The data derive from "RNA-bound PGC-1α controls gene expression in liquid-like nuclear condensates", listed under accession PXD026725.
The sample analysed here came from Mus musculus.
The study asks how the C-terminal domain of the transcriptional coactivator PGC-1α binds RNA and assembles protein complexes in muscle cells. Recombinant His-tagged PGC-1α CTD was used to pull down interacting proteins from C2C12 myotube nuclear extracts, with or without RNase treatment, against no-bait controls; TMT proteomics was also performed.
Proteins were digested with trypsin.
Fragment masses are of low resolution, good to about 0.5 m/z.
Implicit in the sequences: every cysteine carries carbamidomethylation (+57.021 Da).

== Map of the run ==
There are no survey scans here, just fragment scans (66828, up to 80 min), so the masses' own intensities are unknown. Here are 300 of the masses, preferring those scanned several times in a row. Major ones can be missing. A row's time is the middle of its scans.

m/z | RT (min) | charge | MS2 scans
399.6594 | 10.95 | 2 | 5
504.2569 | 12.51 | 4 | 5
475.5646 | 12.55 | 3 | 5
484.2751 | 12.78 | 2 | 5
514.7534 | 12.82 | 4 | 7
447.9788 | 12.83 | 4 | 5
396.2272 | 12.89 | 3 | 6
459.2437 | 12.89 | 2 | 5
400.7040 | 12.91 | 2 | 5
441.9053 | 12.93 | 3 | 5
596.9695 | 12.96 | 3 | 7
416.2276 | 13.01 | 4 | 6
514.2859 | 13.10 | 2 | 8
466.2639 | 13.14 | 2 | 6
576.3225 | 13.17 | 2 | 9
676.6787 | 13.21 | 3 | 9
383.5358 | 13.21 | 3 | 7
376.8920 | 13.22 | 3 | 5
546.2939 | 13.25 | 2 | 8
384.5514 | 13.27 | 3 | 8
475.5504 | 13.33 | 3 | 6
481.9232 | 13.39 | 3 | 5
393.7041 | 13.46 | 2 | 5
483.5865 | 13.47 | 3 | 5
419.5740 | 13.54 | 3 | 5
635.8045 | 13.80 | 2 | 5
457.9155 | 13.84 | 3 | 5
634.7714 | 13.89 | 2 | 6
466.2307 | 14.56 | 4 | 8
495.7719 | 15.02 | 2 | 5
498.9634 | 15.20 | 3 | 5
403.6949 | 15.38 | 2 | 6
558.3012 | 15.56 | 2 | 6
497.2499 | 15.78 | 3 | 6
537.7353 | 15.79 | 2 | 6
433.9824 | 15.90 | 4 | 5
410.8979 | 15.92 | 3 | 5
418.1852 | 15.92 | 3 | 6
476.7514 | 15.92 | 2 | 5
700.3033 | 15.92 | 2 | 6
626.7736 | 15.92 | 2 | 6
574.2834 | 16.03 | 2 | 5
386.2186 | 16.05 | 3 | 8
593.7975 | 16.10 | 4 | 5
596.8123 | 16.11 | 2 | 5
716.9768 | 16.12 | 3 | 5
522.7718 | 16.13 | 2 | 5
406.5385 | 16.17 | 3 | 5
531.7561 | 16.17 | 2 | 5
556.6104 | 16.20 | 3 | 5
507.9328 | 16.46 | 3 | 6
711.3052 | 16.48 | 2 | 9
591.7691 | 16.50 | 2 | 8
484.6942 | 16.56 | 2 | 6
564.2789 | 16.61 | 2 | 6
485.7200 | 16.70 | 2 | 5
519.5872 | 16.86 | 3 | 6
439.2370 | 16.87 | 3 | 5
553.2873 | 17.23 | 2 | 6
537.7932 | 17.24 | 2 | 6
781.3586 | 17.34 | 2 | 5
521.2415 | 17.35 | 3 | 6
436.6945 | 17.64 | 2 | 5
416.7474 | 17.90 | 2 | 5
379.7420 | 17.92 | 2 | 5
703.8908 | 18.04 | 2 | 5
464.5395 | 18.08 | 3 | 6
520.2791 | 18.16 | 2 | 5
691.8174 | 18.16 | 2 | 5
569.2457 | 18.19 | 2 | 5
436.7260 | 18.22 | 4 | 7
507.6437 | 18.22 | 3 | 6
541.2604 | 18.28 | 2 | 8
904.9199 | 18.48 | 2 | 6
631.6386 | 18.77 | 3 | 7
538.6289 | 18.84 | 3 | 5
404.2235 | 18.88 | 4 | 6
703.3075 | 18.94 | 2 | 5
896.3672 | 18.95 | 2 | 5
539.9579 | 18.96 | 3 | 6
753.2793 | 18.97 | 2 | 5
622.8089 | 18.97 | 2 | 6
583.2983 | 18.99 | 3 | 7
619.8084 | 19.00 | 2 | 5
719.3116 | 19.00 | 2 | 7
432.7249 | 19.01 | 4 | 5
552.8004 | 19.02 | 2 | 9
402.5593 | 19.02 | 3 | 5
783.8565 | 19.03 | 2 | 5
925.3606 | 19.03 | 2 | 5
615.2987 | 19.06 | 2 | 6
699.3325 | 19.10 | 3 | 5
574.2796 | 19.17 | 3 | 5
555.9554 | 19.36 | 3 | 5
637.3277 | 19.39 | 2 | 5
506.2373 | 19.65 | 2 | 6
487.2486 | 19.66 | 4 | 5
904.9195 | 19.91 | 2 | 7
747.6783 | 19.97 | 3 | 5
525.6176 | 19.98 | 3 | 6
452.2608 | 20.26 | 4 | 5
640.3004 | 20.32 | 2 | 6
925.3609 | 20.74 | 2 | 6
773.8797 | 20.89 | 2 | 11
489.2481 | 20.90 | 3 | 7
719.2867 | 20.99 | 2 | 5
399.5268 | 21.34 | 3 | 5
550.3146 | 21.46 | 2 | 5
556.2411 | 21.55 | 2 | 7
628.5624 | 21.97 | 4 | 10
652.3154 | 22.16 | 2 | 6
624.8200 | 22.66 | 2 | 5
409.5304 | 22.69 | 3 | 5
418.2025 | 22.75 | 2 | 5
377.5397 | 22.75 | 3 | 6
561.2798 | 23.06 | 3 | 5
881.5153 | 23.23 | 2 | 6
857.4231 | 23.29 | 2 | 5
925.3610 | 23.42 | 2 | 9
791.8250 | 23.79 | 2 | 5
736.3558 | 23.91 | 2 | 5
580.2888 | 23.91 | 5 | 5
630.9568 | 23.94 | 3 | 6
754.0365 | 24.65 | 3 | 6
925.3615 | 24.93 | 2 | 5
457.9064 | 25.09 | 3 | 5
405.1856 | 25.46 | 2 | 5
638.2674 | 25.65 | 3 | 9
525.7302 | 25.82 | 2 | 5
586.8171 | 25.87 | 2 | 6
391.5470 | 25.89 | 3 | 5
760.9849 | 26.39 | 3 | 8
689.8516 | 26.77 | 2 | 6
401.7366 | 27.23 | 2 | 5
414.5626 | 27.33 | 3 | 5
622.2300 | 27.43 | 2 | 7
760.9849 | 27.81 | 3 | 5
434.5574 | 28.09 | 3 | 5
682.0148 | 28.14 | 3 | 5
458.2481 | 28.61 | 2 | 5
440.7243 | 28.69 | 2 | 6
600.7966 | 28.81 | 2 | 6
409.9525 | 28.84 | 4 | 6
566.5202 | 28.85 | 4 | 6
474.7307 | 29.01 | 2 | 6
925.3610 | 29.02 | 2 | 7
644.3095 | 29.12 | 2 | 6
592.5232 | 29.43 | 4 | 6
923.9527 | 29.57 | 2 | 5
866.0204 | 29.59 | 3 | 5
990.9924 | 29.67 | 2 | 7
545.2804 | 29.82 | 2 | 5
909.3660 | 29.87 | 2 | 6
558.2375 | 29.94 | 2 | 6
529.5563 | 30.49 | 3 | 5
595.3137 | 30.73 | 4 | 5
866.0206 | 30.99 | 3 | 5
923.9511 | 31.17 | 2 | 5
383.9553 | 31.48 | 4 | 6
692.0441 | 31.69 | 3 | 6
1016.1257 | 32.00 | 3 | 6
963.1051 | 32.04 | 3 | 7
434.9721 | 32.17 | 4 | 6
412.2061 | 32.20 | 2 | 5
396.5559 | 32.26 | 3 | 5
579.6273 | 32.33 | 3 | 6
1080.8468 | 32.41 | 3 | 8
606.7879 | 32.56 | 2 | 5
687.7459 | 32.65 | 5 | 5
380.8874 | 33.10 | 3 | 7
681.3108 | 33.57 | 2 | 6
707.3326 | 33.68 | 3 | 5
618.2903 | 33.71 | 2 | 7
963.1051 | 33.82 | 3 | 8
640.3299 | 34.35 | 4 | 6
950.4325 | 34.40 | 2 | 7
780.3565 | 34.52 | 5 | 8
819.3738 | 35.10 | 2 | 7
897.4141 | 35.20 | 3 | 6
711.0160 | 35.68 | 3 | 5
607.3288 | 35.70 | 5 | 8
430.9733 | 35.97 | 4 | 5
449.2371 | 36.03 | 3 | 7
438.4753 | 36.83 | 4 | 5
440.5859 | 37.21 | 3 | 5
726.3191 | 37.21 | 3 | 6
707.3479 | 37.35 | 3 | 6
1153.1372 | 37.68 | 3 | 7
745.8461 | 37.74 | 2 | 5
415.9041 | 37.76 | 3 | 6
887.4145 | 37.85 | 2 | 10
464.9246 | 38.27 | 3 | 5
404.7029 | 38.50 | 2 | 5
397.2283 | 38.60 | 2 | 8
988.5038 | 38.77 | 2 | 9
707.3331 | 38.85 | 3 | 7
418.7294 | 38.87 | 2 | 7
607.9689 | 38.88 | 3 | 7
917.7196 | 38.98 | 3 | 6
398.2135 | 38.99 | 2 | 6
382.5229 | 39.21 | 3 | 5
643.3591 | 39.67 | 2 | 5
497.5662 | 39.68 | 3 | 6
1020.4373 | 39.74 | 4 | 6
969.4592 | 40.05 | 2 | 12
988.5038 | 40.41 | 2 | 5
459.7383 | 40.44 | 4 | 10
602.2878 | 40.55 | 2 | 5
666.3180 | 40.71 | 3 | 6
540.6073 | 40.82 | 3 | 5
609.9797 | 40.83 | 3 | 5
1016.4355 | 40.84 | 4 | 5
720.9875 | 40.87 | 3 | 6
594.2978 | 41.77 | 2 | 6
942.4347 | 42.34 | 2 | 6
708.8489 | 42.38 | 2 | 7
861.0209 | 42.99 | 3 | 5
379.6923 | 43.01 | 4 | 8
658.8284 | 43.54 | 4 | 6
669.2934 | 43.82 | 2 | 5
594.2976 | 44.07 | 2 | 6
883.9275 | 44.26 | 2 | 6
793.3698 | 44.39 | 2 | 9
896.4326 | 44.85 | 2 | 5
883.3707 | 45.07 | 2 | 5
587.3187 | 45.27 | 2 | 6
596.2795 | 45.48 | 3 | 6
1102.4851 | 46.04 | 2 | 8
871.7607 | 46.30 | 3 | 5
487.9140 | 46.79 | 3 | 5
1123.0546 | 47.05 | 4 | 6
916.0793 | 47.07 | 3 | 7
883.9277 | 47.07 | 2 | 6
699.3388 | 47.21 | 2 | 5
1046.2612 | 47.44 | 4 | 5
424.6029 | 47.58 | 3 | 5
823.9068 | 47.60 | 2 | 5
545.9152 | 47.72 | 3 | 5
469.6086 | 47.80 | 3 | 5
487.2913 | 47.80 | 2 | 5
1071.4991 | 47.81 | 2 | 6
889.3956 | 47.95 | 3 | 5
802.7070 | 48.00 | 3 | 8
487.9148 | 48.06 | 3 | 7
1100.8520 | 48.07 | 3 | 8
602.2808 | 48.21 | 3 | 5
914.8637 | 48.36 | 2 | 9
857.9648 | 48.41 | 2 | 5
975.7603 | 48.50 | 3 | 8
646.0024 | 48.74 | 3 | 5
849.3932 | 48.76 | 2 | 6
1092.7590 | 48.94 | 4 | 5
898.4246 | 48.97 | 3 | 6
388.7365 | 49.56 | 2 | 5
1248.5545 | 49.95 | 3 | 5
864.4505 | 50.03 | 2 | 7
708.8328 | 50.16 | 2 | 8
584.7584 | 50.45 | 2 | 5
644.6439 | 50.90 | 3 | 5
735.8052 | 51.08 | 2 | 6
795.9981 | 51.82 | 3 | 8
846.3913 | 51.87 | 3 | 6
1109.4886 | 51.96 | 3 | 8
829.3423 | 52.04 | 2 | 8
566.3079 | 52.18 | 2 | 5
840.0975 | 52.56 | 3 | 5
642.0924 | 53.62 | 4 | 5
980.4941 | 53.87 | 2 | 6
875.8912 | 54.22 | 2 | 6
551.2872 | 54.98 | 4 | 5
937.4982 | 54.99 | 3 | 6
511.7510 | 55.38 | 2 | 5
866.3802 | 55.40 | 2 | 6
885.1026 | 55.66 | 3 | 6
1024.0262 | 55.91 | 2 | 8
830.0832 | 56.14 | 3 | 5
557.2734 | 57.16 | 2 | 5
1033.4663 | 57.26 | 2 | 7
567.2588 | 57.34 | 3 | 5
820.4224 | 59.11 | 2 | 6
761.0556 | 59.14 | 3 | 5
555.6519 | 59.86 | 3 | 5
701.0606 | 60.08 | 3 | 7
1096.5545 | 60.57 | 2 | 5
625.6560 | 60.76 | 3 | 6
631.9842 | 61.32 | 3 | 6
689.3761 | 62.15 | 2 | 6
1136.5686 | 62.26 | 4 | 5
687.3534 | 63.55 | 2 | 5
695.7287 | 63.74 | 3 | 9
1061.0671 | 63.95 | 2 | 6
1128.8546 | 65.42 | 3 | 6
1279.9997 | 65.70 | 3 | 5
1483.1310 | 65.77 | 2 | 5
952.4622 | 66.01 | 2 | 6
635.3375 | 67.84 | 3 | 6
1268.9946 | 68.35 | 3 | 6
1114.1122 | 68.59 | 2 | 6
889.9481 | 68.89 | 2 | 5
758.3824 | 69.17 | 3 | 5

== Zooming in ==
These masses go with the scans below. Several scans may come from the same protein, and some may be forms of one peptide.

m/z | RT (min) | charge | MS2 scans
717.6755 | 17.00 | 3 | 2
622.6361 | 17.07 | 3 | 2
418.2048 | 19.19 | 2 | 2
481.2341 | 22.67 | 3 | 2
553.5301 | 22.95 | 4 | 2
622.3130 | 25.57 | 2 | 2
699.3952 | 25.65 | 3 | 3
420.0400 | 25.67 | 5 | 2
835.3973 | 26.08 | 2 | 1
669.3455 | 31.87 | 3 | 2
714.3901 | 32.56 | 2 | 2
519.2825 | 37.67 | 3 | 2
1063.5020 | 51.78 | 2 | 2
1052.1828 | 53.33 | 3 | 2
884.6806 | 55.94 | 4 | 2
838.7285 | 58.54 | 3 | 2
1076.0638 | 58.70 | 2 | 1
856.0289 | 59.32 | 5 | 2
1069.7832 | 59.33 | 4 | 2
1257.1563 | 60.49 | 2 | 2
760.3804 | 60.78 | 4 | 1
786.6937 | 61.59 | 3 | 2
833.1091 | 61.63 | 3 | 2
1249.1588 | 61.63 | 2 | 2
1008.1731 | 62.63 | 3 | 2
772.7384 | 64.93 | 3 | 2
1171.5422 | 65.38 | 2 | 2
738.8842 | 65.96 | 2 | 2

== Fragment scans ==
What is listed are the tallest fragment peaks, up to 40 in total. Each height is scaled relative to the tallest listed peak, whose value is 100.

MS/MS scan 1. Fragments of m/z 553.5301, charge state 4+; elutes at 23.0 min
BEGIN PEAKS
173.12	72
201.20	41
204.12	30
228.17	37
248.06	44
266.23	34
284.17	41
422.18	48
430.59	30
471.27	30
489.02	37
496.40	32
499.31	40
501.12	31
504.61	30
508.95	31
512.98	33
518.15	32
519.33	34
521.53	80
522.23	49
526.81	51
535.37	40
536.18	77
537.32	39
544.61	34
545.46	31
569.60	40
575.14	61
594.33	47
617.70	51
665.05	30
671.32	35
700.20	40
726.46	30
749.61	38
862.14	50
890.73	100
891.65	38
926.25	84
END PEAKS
Peptide: ISCAGPQTYKEHLEGQKHK
Assignment confidence: 99%
Runners-up: none
Labelled peaks:
a2: 173.12
b2: 201.20
y2: 284.17
y14^3: 575.14
y10^2 or y16^3: 617.70
y17-H2O^3: 665.05
y17^3: 671.32
y18^3: 700.20
y6: 726.46
y12^2: 749.61
y14^2: 862.14
y15^2: 890.73
y16^2: 926.25

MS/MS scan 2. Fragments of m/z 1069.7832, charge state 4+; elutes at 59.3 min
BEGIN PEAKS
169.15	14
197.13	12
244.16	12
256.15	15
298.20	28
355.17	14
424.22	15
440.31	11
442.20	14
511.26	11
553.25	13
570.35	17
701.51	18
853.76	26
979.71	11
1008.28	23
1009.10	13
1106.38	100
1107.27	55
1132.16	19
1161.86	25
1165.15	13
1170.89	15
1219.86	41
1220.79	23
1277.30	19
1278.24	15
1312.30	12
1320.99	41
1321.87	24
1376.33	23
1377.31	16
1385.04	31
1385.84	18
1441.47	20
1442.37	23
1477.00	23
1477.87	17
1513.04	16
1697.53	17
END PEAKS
Peptide: QDAGSEPVTPASLAALQSDVQPVGHDYVEEVRNDEGKVIR
Assignment confidence: 90%
Runners-up: none
Labelled peaks:
b2: 244.16
b3-NH3: 298.20
b4-NH3: 355.17
b5-NH3: 442.20
b6-H2O: 570.35
y6: 701.51
y16^2: 979.71
y17^2: 1008.28
y19^2: 1106.38
y32^3: 1165.15
y21^2: 1219.86
y22^2 or b26-H2O^2: 1277.30
y23^2: 1320.99
y24^2: 1385.04
y25^2: 1441.47
y26^2: 1477.00

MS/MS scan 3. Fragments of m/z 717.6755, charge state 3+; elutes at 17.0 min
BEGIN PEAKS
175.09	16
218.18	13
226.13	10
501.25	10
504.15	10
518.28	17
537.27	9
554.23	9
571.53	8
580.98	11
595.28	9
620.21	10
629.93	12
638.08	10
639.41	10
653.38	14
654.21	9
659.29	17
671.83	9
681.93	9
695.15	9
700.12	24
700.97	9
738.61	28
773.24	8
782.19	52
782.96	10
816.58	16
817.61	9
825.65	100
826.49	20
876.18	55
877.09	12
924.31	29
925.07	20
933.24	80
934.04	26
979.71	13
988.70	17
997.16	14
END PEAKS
Peptide: ASQNTSSSNNSTRGTQNQLR
Assignment confidence: 99%
Runners-up: none
Labelled peaks:
y1: 175.09
y9^2: 537.27
y10^2: 580.98
y11^2: 638.08
y12^2: 695.15
y13^2 or b15-H2O^2: 738.61
y14^2: 782.19
y7 or y15-H2O^2: 816.58
y15^2: 825.65
y16^2: 876.18
y17^2: 933.24
y18^2: 997.16

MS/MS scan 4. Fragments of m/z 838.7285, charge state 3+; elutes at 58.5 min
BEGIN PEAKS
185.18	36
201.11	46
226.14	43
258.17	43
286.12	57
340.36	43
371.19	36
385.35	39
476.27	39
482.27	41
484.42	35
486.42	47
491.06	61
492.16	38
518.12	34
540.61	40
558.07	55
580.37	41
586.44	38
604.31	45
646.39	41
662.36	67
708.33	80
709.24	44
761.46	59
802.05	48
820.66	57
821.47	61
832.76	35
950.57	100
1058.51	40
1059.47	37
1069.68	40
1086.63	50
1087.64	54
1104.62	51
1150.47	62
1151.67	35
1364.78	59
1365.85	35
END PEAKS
Peptide: RDFM[Oxidation]AALEAEPYDDIVGETVEK
Assignment confidence: 90%
Runners-up: none
Labelled peaks:
y4: 476.27
y6: 662.36
b6: 708.33
b6 13C: 709.24
y7: 761.46
b7: 821.47
prec-H2O^3: 832.76
b8: 950.57
y10: 1104.62
b10: 1150.47
y12: 1364.78
y12 13C: 1365.85

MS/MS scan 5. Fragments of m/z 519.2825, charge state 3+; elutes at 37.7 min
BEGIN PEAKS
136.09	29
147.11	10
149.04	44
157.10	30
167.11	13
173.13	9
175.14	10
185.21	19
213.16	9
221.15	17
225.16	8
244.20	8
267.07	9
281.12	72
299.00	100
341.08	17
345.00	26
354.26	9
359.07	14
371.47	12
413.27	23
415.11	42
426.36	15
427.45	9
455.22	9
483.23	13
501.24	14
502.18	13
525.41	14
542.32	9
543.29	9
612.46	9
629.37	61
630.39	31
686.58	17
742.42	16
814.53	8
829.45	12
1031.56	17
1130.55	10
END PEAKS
Peptide: ALKLVSDSLSEHEK
Assignment confidence: 99%
Runners-up: none
Labelled peaks:
y1: 147.11
a2 or b3^2: 157.10
b2-H2O: 167.11
b2: 185.21
y3: 413.27
y7^2: 415.11
b4: 426.36
b5: 525.41
y4: 542.32
b6: 612.46
y5: 629.37
y5 13C: 630.39
y12^2: 686.58
y6: 742.42
b8: 814.53
y7: 829.45
y9: 1031.56
y10: 1130.55

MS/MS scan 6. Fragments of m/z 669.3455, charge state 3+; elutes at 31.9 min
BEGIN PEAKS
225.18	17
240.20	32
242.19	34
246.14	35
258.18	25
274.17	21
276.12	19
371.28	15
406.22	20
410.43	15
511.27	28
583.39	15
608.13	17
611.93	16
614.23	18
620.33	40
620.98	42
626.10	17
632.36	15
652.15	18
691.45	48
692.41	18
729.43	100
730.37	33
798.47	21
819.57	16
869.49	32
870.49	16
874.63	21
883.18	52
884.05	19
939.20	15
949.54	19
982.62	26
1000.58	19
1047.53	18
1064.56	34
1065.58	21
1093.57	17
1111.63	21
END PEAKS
Peptide: LQSTGNKTEDLKGIDCVK
Assignment confidence: 90%
Runners-up: none
Labelled peaks:
b2-NH3: 225.18
b2: 242.19
y2: 246.14
y3: 406.22
y7^2: 410.43
b17^3: 620.98
y6: 691.45
y6 13C: 692.41
b7: 729.43
b7 13C: 730.37
y7: 819.57
y16^2: 883.18
y9: 1047.53

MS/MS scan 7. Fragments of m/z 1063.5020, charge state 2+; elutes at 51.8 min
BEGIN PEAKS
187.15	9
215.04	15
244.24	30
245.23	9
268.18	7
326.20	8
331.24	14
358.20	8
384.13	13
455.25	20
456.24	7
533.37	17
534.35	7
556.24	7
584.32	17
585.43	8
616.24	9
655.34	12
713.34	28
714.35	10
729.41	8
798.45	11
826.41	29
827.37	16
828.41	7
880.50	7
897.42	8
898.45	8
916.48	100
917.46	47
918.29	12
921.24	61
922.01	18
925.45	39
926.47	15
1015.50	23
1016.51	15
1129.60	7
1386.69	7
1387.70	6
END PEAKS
Peptide: DVAPPMEEEIVPGNDTTSPK
Assignment confidence: 90%
Runners-up: none
Labelled peaks:
a2: 187.15
b2: 215.04
y2: 244.24
b3-H2O: 268.18
y3: 331.24
y5: 533.37
y5 13C: 534.35
y9-H2O: 898.45
y9: 916.48
y9 13C: 917.46
y17^2: 921.24
y10: 1015.50
y10 13C: 1016.51
y13: 1386.69
y13 13C: 1387.70

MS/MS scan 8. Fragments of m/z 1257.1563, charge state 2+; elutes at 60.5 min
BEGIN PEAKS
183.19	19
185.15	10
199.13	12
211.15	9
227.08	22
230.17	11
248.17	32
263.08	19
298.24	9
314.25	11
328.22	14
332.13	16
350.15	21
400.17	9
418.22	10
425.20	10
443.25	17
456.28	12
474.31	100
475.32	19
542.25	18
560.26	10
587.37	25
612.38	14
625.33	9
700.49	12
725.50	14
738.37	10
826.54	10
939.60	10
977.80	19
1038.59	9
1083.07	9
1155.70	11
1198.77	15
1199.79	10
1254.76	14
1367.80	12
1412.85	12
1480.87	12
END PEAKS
Peptide: DM[Oxidation]SPLPESEVTLGKDVVILPETK
Assignment confidence: 90%
Runners-up: none
Labelled peaks:
y2-H2O: 230.17
y2: 248.17
b2: 263.08
b3-H2O: 332.13
b3: 350.15
y4-H2O: 456.28
y4: 474.31
y4 13C: 475.32
b5-H2O: 542.25
b5: 560.26
y5: 587.37
y6: 700.49
y18^2: 977.80
y11: 1198.77
y13: 1412.85

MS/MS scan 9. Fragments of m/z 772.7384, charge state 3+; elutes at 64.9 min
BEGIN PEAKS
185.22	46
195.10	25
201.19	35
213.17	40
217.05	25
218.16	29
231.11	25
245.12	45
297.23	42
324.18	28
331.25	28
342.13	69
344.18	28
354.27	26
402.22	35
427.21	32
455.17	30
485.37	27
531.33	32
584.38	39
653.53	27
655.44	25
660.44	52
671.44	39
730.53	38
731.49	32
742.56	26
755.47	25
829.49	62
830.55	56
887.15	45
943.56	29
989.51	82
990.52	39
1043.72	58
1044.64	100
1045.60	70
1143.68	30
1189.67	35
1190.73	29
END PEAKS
Peptide: ETELAPAKGMVSLSEIEEALAK
Assignment confidence: 90%
Runners-up: none
Labelled peaks:
y2: 218.16
b2: 231.11
y3: 331.25
b3-H2O: 342.13
y4: 402.22
y5: 531.33
b13-H2O^2: 655.44
y6: 660.44
y7-H2O: 755.47
y17^2: 887.15
y9: 989.51
y9 13C: 990.52
y20^2: 1043.72
y11: 1189.67
y11 13C: 1190.73

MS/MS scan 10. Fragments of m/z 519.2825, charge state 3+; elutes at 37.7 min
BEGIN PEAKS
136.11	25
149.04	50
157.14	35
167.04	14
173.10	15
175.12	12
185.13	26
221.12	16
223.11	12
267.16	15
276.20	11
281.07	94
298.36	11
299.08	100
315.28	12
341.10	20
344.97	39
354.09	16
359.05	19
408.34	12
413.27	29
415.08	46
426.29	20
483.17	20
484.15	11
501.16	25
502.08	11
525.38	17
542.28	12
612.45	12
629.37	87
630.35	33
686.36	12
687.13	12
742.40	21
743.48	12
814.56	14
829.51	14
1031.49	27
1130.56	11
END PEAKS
Same precursor as scan 5 and at about the same time. Shared peaks include scan 5's y4, y5, y6, y7, y7^2, y9, y10 and y12^2.
Peptide: ALKLVSDSLSEHEK
Assignment confidence: 99%
Runners-up: none
Labelled peaks:
a2: 157.14
b2: 185.13
y2: 276.20
y5^2: 315.28
y9^3: 344.97
y3: 413.27
y7^2: 415.08
b4: 426.29
b5: 525.38
y4: 542.28
b6: 612.45
y5: 629.37
y5 13C: 630.35
y12^2: 686.36
y6: 742.40
y6 13C: 743.48
b8: 814.56
y7: 829.51
y9: 1031.49
y10: 1130.56

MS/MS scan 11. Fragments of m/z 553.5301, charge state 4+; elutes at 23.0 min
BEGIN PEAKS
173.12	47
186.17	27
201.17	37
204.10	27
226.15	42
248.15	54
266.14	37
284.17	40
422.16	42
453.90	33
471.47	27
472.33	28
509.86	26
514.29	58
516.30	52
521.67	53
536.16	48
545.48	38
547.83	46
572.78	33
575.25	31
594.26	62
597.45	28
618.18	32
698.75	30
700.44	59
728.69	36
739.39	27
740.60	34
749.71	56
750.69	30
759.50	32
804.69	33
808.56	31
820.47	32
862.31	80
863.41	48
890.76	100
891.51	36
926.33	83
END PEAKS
Same precursor as scan 1 and at about the same time. Shared peaks include scan 1's b2, y2, y12^2, y14^2, y14^3, y15^2 and y16^2.
Peptide: ISCAGPQTYKEHLEGQKHK
Assignment confidence: 99%
Runners-up: none
Labelled peaks:
a2: 173.12
b2: 201.17
y2-H2O: 266.14
y2: 284.17
y14^3: 575.25
y15^3: 594.26
y5: 597.45
y11^2: 698.75
y12^2: 749.71
y14^2: 862.31
y15^2: 890.76
y16^2: 926.33

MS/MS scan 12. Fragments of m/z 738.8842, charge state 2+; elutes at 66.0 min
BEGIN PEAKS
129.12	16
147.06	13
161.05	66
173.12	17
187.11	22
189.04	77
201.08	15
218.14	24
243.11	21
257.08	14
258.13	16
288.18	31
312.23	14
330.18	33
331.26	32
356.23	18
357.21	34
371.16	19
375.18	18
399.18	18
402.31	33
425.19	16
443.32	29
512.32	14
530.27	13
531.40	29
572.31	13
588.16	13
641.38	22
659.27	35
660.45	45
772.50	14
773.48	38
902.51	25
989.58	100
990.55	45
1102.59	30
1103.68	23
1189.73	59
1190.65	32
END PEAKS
Compared with scan 9, this peptide measures about 839.44 Da lighter. Shared peaks include that scan's y2, y4, y5, y6, y9 and y11.
Peptide: GMVSLSEIEEALAK
Assignment confidence: 99%
Runners-up: none
Labelled peaks:
y1-H2O: 129.12
y1: 147.06
a2: 161.05
b2: 189.04
y2-NH3: 201.08
y2: 218.14
b3: 288.18
b4-H2O: 357.21
b4: 375.18
y4: 402.31
y5: 531.40
y6: 660.45
y7: 773.48
y8: 902.51
y9: 989.58
y9 13C: 990.55
y10: 1102.59
y10 13C: 1103.68
y11: 1189.73
y11 13C: 1190.65

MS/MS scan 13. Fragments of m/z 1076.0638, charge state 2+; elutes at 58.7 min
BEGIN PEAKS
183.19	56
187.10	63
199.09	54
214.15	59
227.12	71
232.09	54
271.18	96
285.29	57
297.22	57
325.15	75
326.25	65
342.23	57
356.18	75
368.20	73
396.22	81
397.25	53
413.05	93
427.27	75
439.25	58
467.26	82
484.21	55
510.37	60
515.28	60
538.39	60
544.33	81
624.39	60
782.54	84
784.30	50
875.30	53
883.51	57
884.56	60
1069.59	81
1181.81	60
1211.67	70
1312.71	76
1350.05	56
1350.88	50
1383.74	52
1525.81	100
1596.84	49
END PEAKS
Peptide: QAAAAAAAAAATAAWTGTTFTKK
Assignment confidence: 99%
Runners-up: none
Labelled peaks:
b2-NH3: 183.19
b3: 271.18
b4-NH3: 325.15
b4: 342.23
b5-NH3: 396.22
b6-NH3: 467.26
b6: 484.21
y5: 624.39
y7: 782.54
y8: 883.51
y9: 1069.59
y11: 1211.67
y12: 1312.71
y13: 1383.74
y15: 1525.81
y16: 1596.84

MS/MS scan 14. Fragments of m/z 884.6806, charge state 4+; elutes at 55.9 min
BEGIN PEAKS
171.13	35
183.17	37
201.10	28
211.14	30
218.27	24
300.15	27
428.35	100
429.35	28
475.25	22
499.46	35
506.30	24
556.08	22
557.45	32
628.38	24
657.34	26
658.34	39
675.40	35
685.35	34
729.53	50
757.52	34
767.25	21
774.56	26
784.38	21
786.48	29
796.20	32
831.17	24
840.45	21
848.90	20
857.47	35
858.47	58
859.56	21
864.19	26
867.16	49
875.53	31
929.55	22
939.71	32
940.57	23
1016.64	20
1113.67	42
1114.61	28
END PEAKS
Peptide: VAEFNNVTPLSEEEVTSVKDM[Oxidation]SPSAETEAPLAK
Assignment confidence: 99%
Runners-up: none
Labelled peaks:
b2: 171.13
y2-NH3: 201.10
y2: 218.27
b3: 300.15
y4: 428.35
y4 13C: 429.35
y5: 499.46
y11^2: 557.45
y6: 628.38
b6-H2O: 657.34
b6-NH3: 658.34
b6: 675.40
y7: 729.53
b7: 774.56
y15^2: 796.20
y8-H2O: 840.45
b8-H2O: 857.47
y8: 858.47
y8 13C: 859.56
b8: 875.53
y9: 929.55
y18^2: 939.71
y10: 1016.64
y11: 1113.67
y11 13C: 1114.61

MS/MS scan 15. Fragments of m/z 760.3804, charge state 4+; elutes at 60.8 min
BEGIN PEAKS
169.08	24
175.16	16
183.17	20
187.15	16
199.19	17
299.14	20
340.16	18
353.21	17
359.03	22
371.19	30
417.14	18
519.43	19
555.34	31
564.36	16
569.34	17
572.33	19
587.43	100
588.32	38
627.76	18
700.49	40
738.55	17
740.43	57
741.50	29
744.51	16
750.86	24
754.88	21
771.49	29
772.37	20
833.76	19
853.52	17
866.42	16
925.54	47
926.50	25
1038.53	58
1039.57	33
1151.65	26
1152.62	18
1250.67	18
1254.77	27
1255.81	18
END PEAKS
Peptide: NADLHSGTELIVDNSM[Oxidation]APASDLALPLETK
Assignment confidence: 90%
Runners-up: none
Labelled peaks:
b2-NH3: 169.08
y5-H2O: 569.34
y5: 587.43
y5 13C: 588.32
y6: 700.49
b14^2: 740.43
y7: 771.49
b9: 925.54
b9 13C: 926.50
b10: 1038.53
b10 13C: 1039.57
b11: 1151.65
b11 13C: 1152.62
b12: 1250.67
y12: 1254.77
y12 13C: 1255.81

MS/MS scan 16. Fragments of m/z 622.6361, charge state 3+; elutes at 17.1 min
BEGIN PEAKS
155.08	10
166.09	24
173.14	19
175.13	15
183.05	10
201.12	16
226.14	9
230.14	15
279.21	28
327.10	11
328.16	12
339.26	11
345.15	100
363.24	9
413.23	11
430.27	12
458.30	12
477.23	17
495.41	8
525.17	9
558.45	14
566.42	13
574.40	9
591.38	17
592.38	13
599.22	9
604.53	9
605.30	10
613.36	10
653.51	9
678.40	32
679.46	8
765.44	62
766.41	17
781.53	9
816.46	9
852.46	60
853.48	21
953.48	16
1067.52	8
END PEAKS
Peptide: EAALKASQNTSSSNNSTR
Assignment confidence: 99%
Runners-up: none
Labelled peaks:
a2: 173.14
y1: 175.13
b2-H2O: 183.05
b2: 201.12
y3-H2O: 345.15
y3: 363.24
y4 or y9^2: 477.23
b5-H2O: 495.41
b6-H2O: 566.42
y5: 591.38
b7-H2O: 653.51
y6: 678.40
y6 13C: 679.46
y7: 765.44
y7 13C: 766.41
b8-H2O: 781.53
y8: 852.46
y8 13C: 853.48
y9: 953.48
y10: 1067.52

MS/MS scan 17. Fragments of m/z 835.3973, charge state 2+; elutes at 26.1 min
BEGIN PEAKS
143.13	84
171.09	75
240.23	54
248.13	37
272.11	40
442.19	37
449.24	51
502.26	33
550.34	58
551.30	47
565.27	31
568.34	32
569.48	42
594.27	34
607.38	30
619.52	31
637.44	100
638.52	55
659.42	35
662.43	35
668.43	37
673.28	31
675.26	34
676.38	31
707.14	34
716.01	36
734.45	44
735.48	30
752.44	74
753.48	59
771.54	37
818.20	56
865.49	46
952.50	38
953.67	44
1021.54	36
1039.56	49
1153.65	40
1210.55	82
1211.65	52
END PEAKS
Peptide: GLSTTGNSSLN[Deamidated]STSNTK
Assignment confidence: 85%
Runners-up: GLSTTGNSSLNSTSN[Deamidated]TK [10%]
Labelled peaks, assuming the first:
a2: 143.13
b2: 171.09
b3-H2O: 240.23
y2: 248.13
y4: 449.24
y5: 550.34
y6: 637.44
y6 13C: 638.52
y14^2: 707.14
y7: 752.44
y8: 865.49
y9: 952.50
y10: 1039.56
y11: 1153.65
y12: 1210.55
y12 13C: 1211.65

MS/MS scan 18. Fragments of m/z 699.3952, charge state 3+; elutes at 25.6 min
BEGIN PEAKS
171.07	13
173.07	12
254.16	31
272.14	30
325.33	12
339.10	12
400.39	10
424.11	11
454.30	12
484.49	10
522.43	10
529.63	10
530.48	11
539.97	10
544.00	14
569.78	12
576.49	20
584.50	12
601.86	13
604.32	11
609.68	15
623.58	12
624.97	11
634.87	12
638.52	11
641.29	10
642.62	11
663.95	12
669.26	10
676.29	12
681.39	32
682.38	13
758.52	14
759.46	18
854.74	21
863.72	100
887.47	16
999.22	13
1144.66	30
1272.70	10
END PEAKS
Peptide: VATVPIKDKGTVQTEEKPR
Assignment confidence: 99%
Runners-up: none
Labelled peaks:
b2: 171.07
y2-H2O or b3-H2O: 254.16
y2 or b3: 272.14
y3: 400.39
y14^3 or y9^2: 544.00
y5-NH3: 641.29
b13^2: 669.26
a7: 681.39
y13^2: 758.52
y6: 759.46
y15^2: 863.72
y7: 887.47
y18^2: 999.22
y10: 1144.66
y11: 1272.70

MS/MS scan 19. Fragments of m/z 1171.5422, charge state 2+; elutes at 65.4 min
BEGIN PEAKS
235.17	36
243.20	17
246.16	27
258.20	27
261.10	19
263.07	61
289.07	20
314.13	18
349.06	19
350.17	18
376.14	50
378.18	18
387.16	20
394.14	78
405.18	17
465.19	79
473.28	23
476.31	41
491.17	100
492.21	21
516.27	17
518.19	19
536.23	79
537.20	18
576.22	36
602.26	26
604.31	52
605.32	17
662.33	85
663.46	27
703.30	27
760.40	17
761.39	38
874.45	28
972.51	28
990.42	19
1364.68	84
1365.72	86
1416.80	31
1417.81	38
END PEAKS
Relative to scan 4, this peptide measures about 172.09 Da lighter. The peaks in common include that scan's y4, y6, y7 and y12. Moved by the same mass: scan 4's b6 to 536.23 (b5 here).
Peptide: DFMAALEAEPYDDIVGETVEK
Assignment confidence: 99%
Runners-up: none
Labelled peaks:
a2: 235.17
y2-H2O: 258.20
b2: 263.07
b3-H2O: 376.14
b3: 394.14
b4: 465.19
y4: 476.31
b5-H2O: 518.19
b5: 536.23
b5 13C: 537.20
y5: 605.32
y6: 662.33
y6 13C: 663.46
b7-H2O: 760.40
y7: 761.39
y8: 874.45
y9-NH3: 972.51
y12: 1364.68
y12 13C: 1365.72

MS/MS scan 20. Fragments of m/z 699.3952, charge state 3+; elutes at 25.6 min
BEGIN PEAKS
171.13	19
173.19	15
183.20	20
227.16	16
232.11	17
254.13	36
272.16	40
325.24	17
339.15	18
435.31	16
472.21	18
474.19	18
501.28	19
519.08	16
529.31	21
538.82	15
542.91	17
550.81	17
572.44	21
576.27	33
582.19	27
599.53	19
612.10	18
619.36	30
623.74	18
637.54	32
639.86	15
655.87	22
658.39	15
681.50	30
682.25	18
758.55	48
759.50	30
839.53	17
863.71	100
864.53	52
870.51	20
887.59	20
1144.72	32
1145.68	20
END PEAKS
Same precursor as scan 18 and at about the same time. Recurring here: that scan's b2, y7, y10, y13^2 and y15^2.
Peptide: VATVPIKDKGTVQTEEKPR
Assignment confidence: 99%
Runners-up: none
Labelled peaks:
b2: 171.13
b3-H2O or y2-H2O: 254.13
y2 or b3: 272.16
y4: 529.31
y15^3: 576.27
y5: 658.39
a7: 681.50
y13^2: 758.55
y15^2: 863.71
y7-NH3: 870.51
y7: 887.59
y10: 1144.72
y10 13C: 1145.68

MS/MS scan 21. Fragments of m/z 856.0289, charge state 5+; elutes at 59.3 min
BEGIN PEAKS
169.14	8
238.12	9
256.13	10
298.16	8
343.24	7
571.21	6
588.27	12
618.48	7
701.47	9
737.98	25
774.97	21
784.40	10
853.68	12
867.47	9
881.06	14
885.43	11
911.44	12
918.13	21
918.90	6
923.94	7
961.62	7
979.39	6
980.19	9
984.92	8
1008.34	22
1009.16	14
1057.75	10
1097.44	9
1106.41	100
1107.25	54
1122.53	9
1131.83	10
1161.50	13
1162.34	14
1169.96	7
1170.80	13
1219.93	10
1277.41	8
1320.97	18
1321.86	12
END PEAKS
The same neutral mass as scan 2, at another charge and at about the same time. The peaks in common include that scan's y6, y17^2, y19^2 and y23^2.
Peptide: QDAGSEPVTPASLAALQSDVQPVGHDYVEEVRNDEGKVIR
Assignment confidence: 90%
Runners-up: none
Labelled peaks:
b3-NH3: 298.16
b7^2: 343.24
b6-NH3: 571.21
b6: 588.27
y6: 701.47
b8: 784.40
y14^2: 853.68
b9-H2O: 867.47
y23^3: 881.06
b9: 885.43
y26^3: 984.92
y17^2: 1008.34
y18^2: 1057.75
y19^2: 1106.41
b12-H2O or b23-H2O^2: 1122.53
b23^2: 1131.83
y20^2: 1169.96
y21^2 or b25-H2O^2: 1219.93
y22^2 or b26-H2O^2: 1277.41
y23^2: 1320.97

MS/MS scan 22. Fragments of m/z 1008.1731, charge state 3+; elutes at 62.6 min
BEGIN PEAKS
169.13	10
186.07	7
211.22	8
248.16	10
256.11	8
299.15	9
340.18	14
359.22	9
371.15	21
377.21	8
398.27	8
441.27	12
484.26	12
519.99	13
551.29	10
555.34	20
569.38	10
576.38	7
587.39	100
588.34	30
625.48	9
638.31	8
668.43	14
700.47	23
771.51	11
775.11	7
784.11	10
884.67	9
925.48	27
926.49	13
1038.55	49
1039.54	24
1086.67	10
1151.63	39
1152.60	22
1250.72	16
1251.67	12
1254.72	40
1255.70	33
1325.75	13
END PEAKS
Against scan 15, this peptide measures about 16.00 Da lighter. Shared peaks include that scan's b9, b10, b11, b12, y5, y6, y7 and y12.
Peptide: NADLHSGTELIVDNSMAPASDLALPLETK
Assignment confidence: 99%
Runners-up: none
Labelled peaks:
b2-NH3: 169.13
b2: 186.07
y2: 248.16
y3-H2O: 359.22
y3: 377.21
b10^2: 519.99
b5: 551.29
y5-H2O: 569.38
b11^2: 576.38
y5: 587.39
y5 13C: 588.34
b6: 638.31
y6: 700.47
y7: 771.51
b15-H2O^2: 775.11
b15^2: 784.11
y8: 884.67
b9: 925.48
b9 13C: 926.49
b10: 1038.55
b10 13C: 1039.54
y10: 1086.67
b11: 1151.63
b11 13C: 1152.60
b12: 1250.72
b12 13C: 1251.67
y12: 1254.72
y12 13C: 1255.70
y13: 1325.75

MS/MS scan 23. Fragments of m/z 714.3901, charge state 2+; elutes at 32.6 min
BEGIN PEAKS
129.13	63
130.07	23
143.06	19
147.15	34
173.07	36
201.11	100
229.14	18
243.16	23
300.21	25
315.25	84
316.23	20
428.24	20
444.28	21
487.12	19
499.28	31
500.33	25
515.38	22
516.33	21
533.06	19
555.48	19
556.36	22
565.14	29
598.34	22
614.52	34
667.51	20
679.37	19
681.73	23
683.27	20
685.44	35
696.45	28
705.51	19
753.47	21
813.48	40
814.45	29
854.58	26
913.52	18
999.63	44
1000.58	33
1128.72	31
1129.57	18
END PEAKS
Peptide: AEVESVKEQLPAK
Assignment confidence: 99%
Runners-up: none
Labelled peaks:
y1-H2O: 129.13
y1: 147.15
a2: 173.07
b2: 201.11
b3: 300.21
y3: 315.25
y4: 428.24
y5: 556.36
y10^2: 565.14
y11^2: 614.52
y6-H2O: 667.51
y12^2: 679.37
y6: 685.44
prec-H2O^2: 705.51
y7: 813.48
y9: 999.63
y10: 1128.72
y10 13C: 1129.57

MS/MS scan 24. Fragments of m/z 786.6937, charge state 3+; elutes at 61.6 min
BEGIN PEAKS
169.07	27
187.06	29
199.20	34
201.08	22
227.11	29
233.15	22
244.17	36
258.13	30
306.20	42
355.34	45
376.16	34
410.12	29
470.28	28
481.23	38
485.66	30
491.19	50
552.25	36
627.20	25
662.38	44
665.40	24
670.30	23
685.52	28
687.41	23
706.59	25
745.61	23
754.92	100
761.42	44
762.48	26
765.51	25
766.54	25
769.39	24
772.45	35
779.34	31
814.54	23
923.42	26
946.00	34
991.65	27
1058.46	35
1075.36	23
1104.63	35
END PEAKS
Against scan 19, this peptide measures about 15.99 Da heavier. Shared peaks include that scan's y6 and y7. Moved by the same mass: scan 19's b3 to 410.12, b4 to 481.23, b5 to 552.25.
Peptide: DFM[Oxidation]AALEAEPYDDIVGETVEK
Assignment confidence: 90%
Runners-up: none
Labelled peaks:
y2-H2O: 258.13
b3: 410.12
b4: 481.23
b5: 552.25
y6: 662.38
b6: 665.40
b12^2: 685.52
y7: 761.42
y7 13C: 762.48
y10: 1104.63

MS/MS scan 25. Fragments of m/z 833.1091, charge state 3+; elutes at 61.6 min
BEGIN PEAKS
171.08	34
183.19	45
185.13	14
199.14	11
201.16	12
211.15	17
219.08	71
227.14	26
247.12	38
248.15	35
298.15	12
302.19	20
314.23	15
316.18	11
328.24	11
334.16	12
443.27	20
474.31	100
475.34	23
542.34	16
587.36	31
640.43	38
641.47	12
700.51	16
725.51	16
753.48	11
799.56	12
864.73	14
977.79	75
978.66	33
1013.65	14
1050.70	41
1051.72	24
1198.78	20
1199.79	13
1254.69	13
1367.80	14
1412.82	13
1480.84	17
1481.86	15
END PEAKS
Relative to scan 8, this peptide measures about 15.99 Da lighter. Recurring here: scan 8's y4, y5, y6, y11, y13 and y18^2. Moved by the same mass: that scan's b2 to 247.12, b3 to 334.16.
Peptide: DMSPLPESEVTLGKDVVILPETK
Assignment confidence: 99%
Runners-up: none
Labelled peaks:
a2: 219.08
b2: 247.12
b3-H2O: 316.18
b3: 334.16
y4: 474.31
y4 13C: 475.34
y5: 587.36
y6: 700.51
y7: 799.56
y16^2: 864.73
y18^2: 977.79
y9: 1013.65
y11: 1198.78
y11 13C: 1199.79
y13: 1412.82

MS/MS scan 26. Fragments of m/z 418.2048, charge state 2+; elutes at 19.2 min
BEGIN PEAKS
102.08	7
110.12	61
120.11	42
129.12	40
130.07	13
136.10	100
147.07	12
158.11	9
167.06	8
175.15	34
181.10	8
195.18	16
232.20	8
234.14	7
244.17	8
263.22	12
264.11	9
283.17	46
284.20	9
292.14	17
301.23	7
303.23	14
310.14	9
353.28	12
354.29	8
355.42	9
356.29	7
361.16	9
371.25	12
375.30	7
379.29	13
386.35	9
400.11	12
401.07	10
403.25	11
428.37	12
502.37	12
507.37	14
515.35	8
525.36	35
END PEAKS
Peptide: unidentified

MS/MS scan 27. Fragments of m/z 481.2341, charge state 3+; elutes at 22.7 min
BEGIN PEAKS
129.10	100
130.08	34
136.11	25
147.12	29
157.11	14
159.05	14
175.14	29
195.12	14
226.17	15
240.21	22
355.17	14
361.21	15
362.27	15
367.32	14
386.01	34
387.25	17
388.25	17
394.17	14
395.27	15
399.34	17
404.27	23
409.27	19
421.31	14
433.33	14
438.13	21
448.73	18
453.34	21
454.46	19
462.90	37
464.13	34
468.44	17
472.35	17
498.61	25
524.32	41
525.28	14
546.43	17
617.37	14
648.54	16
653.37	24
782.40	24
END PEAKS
Peptide: KQM[Oxidation]QKEEYWR
Assignment confidence: 99%
Runners-up: none
Labelled peaks:
b2^2: 129.10
immonium Y: 136.11
immonium W: 159.05
y1: 175.14
b2-NH3: 240.21
y2: 361.21
b6^2: 395.27
b3: 404.27
y3: 524.32
y3 13C: 525.28
y4: 653.37
y5: 782.40

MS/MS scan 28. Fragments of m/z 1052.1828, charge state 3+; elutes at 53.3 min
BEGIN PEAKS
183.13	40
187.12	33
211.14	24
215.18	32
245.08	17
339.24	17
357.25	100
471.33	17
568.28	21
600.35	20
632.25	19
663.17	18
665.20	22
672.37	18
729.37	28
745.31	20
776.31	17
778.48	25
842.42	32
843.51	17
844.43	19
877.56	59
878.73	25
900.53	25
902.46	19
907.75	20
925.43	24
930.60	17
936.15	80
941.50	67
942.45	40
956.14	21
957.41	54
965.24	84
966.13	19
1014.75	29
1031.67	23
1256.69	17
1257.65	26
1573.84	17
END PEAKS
Peptide: DVAPPM[Oxidation]EEEIVPGNDTTSPKETETTLPIK
Assignment confidence: 90%
Runners-up: none
Labelled peaks:
a2: 187.12
b2: 215.18
y3-H2O: 339.24
y3: 357.25
y6: 672.37
y8: 902.46
y17-H2O^2: 907.75
y18-H2O^2: 956.14
y26^3: 957.41
y18^2: 965.24
y9: 1031.67
y11: 1256.69

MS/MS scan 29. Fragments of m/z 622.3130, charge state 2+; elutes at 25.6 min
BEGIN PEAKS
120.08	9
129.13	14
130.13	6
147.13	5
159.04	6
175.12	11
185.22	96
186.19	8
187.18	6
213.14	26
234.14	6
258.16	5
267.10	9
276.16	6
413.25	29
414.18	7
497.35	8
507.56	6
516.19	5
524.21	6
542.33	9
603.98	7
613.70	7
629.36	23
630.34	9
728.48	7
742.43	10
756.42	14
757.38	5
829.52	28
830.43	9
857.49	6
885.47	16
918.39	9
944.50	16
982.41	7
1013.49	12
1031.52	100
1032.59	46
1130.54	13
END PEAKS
Relative to scan 5, this peptide measures about 312.21 Da lighter. Recurring here: that scan's y1, y3, y4, y5, y6, y7, y9 and y10. Moved by the same mass: that scan's b5 to 213.14 (b2 here).
Peptide: LVSDSLSEHEK
Assignment confidence: 99%
Runners-up: none
Labelled peaks:
y1-H2O: 129.13
y1: 147.13
a2: 185.22
b2: 213.14
y2-H2O: 258.16
y2: 276.16
y3: 413.25
y3 13C: 414.18
y9^2: 516.19
y4-H2O: 524.21
y4: 542.33
y5: 629.36
y5 13C: 630.34
y6: 742.43
y7: 829.52
y7 13C: 830.43
y8: 944.50
y9-H2O: 1013.49
y9: 1031.52
y9 13C: 1032.59
y10: 1130.54

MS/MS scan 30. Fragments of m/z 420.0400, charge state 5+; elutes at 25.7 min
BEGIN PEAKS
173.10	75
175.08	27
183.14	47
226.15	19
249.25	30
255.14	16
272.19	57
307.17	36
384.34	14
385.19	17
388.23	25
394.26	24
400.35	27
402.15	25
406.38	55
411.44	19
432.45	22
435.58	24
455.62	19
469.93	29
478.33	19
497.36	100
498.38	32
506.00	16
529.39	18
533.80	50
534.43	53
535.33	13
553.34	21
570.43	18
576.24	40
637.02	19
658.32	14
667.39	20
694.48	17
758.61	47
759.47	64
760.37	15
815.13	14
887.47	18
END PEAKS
The same neutral mass as scan 18, at another charge and at about the same time. The peaks in common include scan 18's y3, y6, y7 and y13^2.
Peptide: VATVPIKDKGTVQTEEKPR
Assignment confidence: 99%
Runners-up: none
Labelled peaks:
y1: 175.08
y2-NH3 or b3-NH3: 255.14
y2 or b3: 272.19
y3: 400.35
y4: 529.39
y15^3: 576.24
y11^2: 637.02
y5: 658.32
y12^2: 694.48
y13^2: 758.61
y6: 759.47
y6 13C: 760.37
y14^2: 815.13
y7: 887.47

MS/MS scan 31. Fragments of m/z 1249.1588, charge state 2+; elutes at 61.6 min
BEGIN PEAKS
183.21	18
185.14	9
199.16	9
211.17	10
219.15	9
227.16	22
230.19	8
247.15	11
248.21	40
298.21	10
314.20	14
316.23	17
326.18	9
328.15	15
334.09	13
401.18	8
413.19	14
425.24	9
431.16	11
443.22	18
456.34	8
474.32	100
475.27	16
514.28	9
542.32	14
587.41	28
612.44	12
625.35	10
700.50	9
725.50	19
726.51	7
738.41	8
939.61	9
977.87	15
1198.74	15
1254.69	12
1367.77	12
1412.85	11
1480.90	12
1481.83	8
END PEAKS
The same neutral mass as scan 25, at another charge and at about the same time. The peaks in common include that scan's b2, b3, y4, y5, y6, y11, y13 and y18^2.
Peptide: DMSPLPESEVTLGKDVVILPETK
Assignment confidence: 90%
Runners-up: none
Labelled peaks:
a2: 219.15
y2-H2O: 230.19
b2: 247.15
y2: 248.21
b3-H2O: 316.23
b3: 334.09
b4-H2O: 413.19
b4: 431.16
y4-H2O: 456.34
y4: 474.32
y4 13C: 475.27
y5: 587.41
y6: 700.50
y18^2: 977.87
y11: 1198.74
y13: 1412.85

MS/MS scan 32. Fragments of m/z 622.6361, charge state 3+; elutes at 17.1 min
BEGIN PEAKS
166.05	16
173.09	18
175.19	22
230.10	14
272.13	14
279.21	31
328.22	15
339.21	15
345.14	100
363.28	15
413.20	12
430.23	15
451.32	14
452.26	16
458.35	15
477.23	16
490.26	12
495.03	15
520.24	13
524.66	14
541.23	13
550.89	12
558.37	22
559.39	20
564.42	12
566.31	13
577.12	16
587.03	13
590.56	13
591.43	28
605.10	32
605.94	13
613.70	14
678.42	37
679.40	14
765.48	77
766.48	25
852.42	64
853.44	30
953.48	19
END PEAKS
Same precursor as scan 16 and at about the same time. Shared peaks include scan 16's y1, y3, y5, y6, y7, y8 and y9.
Peptide: EAALKASQNTSSSNNSTR
Assignment confidence: 99%
Runners-up: none
Labelled peaks:
a2: 173.09
y1: 175.19
b3: 272.13
y3: 363.28
y4 or y9^2: 477.23
b6-H2O: 566.31
y5: 591.43
y6: 678.42
y6 13C: 679.40
y7: 765.48
y7 13C: 766.48
y8: 852.42
y8 13C: 853.44
y9: 953.48

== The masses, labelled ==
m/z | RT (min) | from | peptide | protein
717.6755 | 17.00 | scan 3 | ASQNTSSSNNSTRGTQNQLR | Zfr
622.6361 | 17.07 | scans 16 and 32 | EAALKASQNTSSSNNSTR | Zfr
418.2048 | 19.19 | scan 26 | not assigned | -
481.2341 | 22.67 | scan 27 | KQM[Oxidation]QKEEYWR | Zfr
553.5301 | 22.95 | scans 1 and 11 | ISCAGPQTYKEHLEGQKHK | Zfr
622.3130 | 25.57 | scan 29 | LVSDSLSEHEK | Zfr
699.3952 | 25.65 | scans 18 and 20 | VATVPIKDKGTVQTEEKPR | Map4
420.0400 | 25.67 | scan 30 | VATVPIKDKGTVQTEEKPR | Map4
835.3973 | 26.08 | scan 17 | GLSTTGNSSLN[Deamidated]STSNTK (site uncertain) | Zfr
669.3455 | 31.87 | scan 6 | LQSTGNKTEDLKGIDCVK | Zfr
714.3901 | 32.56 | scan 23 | AEVESVKEQLPAK | Map4
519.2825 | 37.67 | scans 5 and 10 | ALKLVSDSLSEHEK | Zfr
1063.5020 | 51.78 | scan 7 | DVAPPMEEEIVPGNDTTSPK | Map4
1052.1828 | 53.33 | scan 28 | DVAPPM[Oxidation]EEEIVPGNDTTSPKETETTLPIK | Map4
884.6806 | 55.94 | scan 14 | VAEFNNVTPLSEEEVTSVKDM[Oxidation]SPSAETEAPLAK | Map4
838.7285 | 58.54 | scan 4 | RDFM[Oxidation]AALEAEPYDDIVGETVEK | Map4
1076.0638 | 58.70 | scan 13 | QAAAAAAAAAATAAWTGTTFTKK | Zfr
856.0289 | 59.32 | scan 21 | QDAGSEPVTPASLAALQSDVQPVGHDYVEEVRNDEGKVIR | Zfr
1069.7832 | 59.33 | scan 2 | QDAGSEPVTPASLAALQSDVQPVGHDYVEEVRNDEGKVIR | Zfr
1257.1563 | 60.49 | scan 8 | DM[Oxidation]SPLPESEVTLGKDVVILPETK | Map4
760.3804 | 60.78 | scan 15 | NADLHSGTELIVDNSM[Oxidation]APASDLALPLETK | Map4
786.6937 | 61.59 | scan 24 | DFM[Oxidation]AALEAEPYDDIVGETVEK | Map4
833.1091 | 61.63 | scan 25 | DMSPLPESEVTLGKDVVILPETK | Map4
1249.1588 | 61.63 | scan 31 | DMSPLPESEVTLGKDVVILPETK | Map4
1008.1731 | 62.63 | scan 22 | NADLHSGTELIVDNSMAPASDLALPLETK | Map4
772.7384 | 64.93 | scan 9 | ETELAPAKGMVSLSEIEEALAK | Map4
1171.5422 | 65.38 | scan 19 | DFMAALEAEPYDDIVGETVEK | Map4
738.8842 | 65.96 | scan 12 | GMVSLSEIEEALAK | Map4

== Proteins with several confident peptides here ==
- Scans 1, 2, 3, 5, 6, 10, 11, 13, 16, 17, 21, 27, 29 and 32: 10 peptides of Zinc finger RNA-binding protein (Zfr, O88532). These scans cover residues 289-311, 338-356, 359-383, 468-484, 510-527, 542-581, 638-647 and 754-767 of its 1074 residues.
- Scans 4, 7, 8, 9, 12, 14, 15, 18, 19, 20, 22, 23, 24, 25, 28, 30 and 31: 11 peptides of Microtubule-associated protein 4 (Map4, P27546). These scans cover residues 23-44, 227-239, 328-356, 370-391 and 473-576 of its 1125 residues.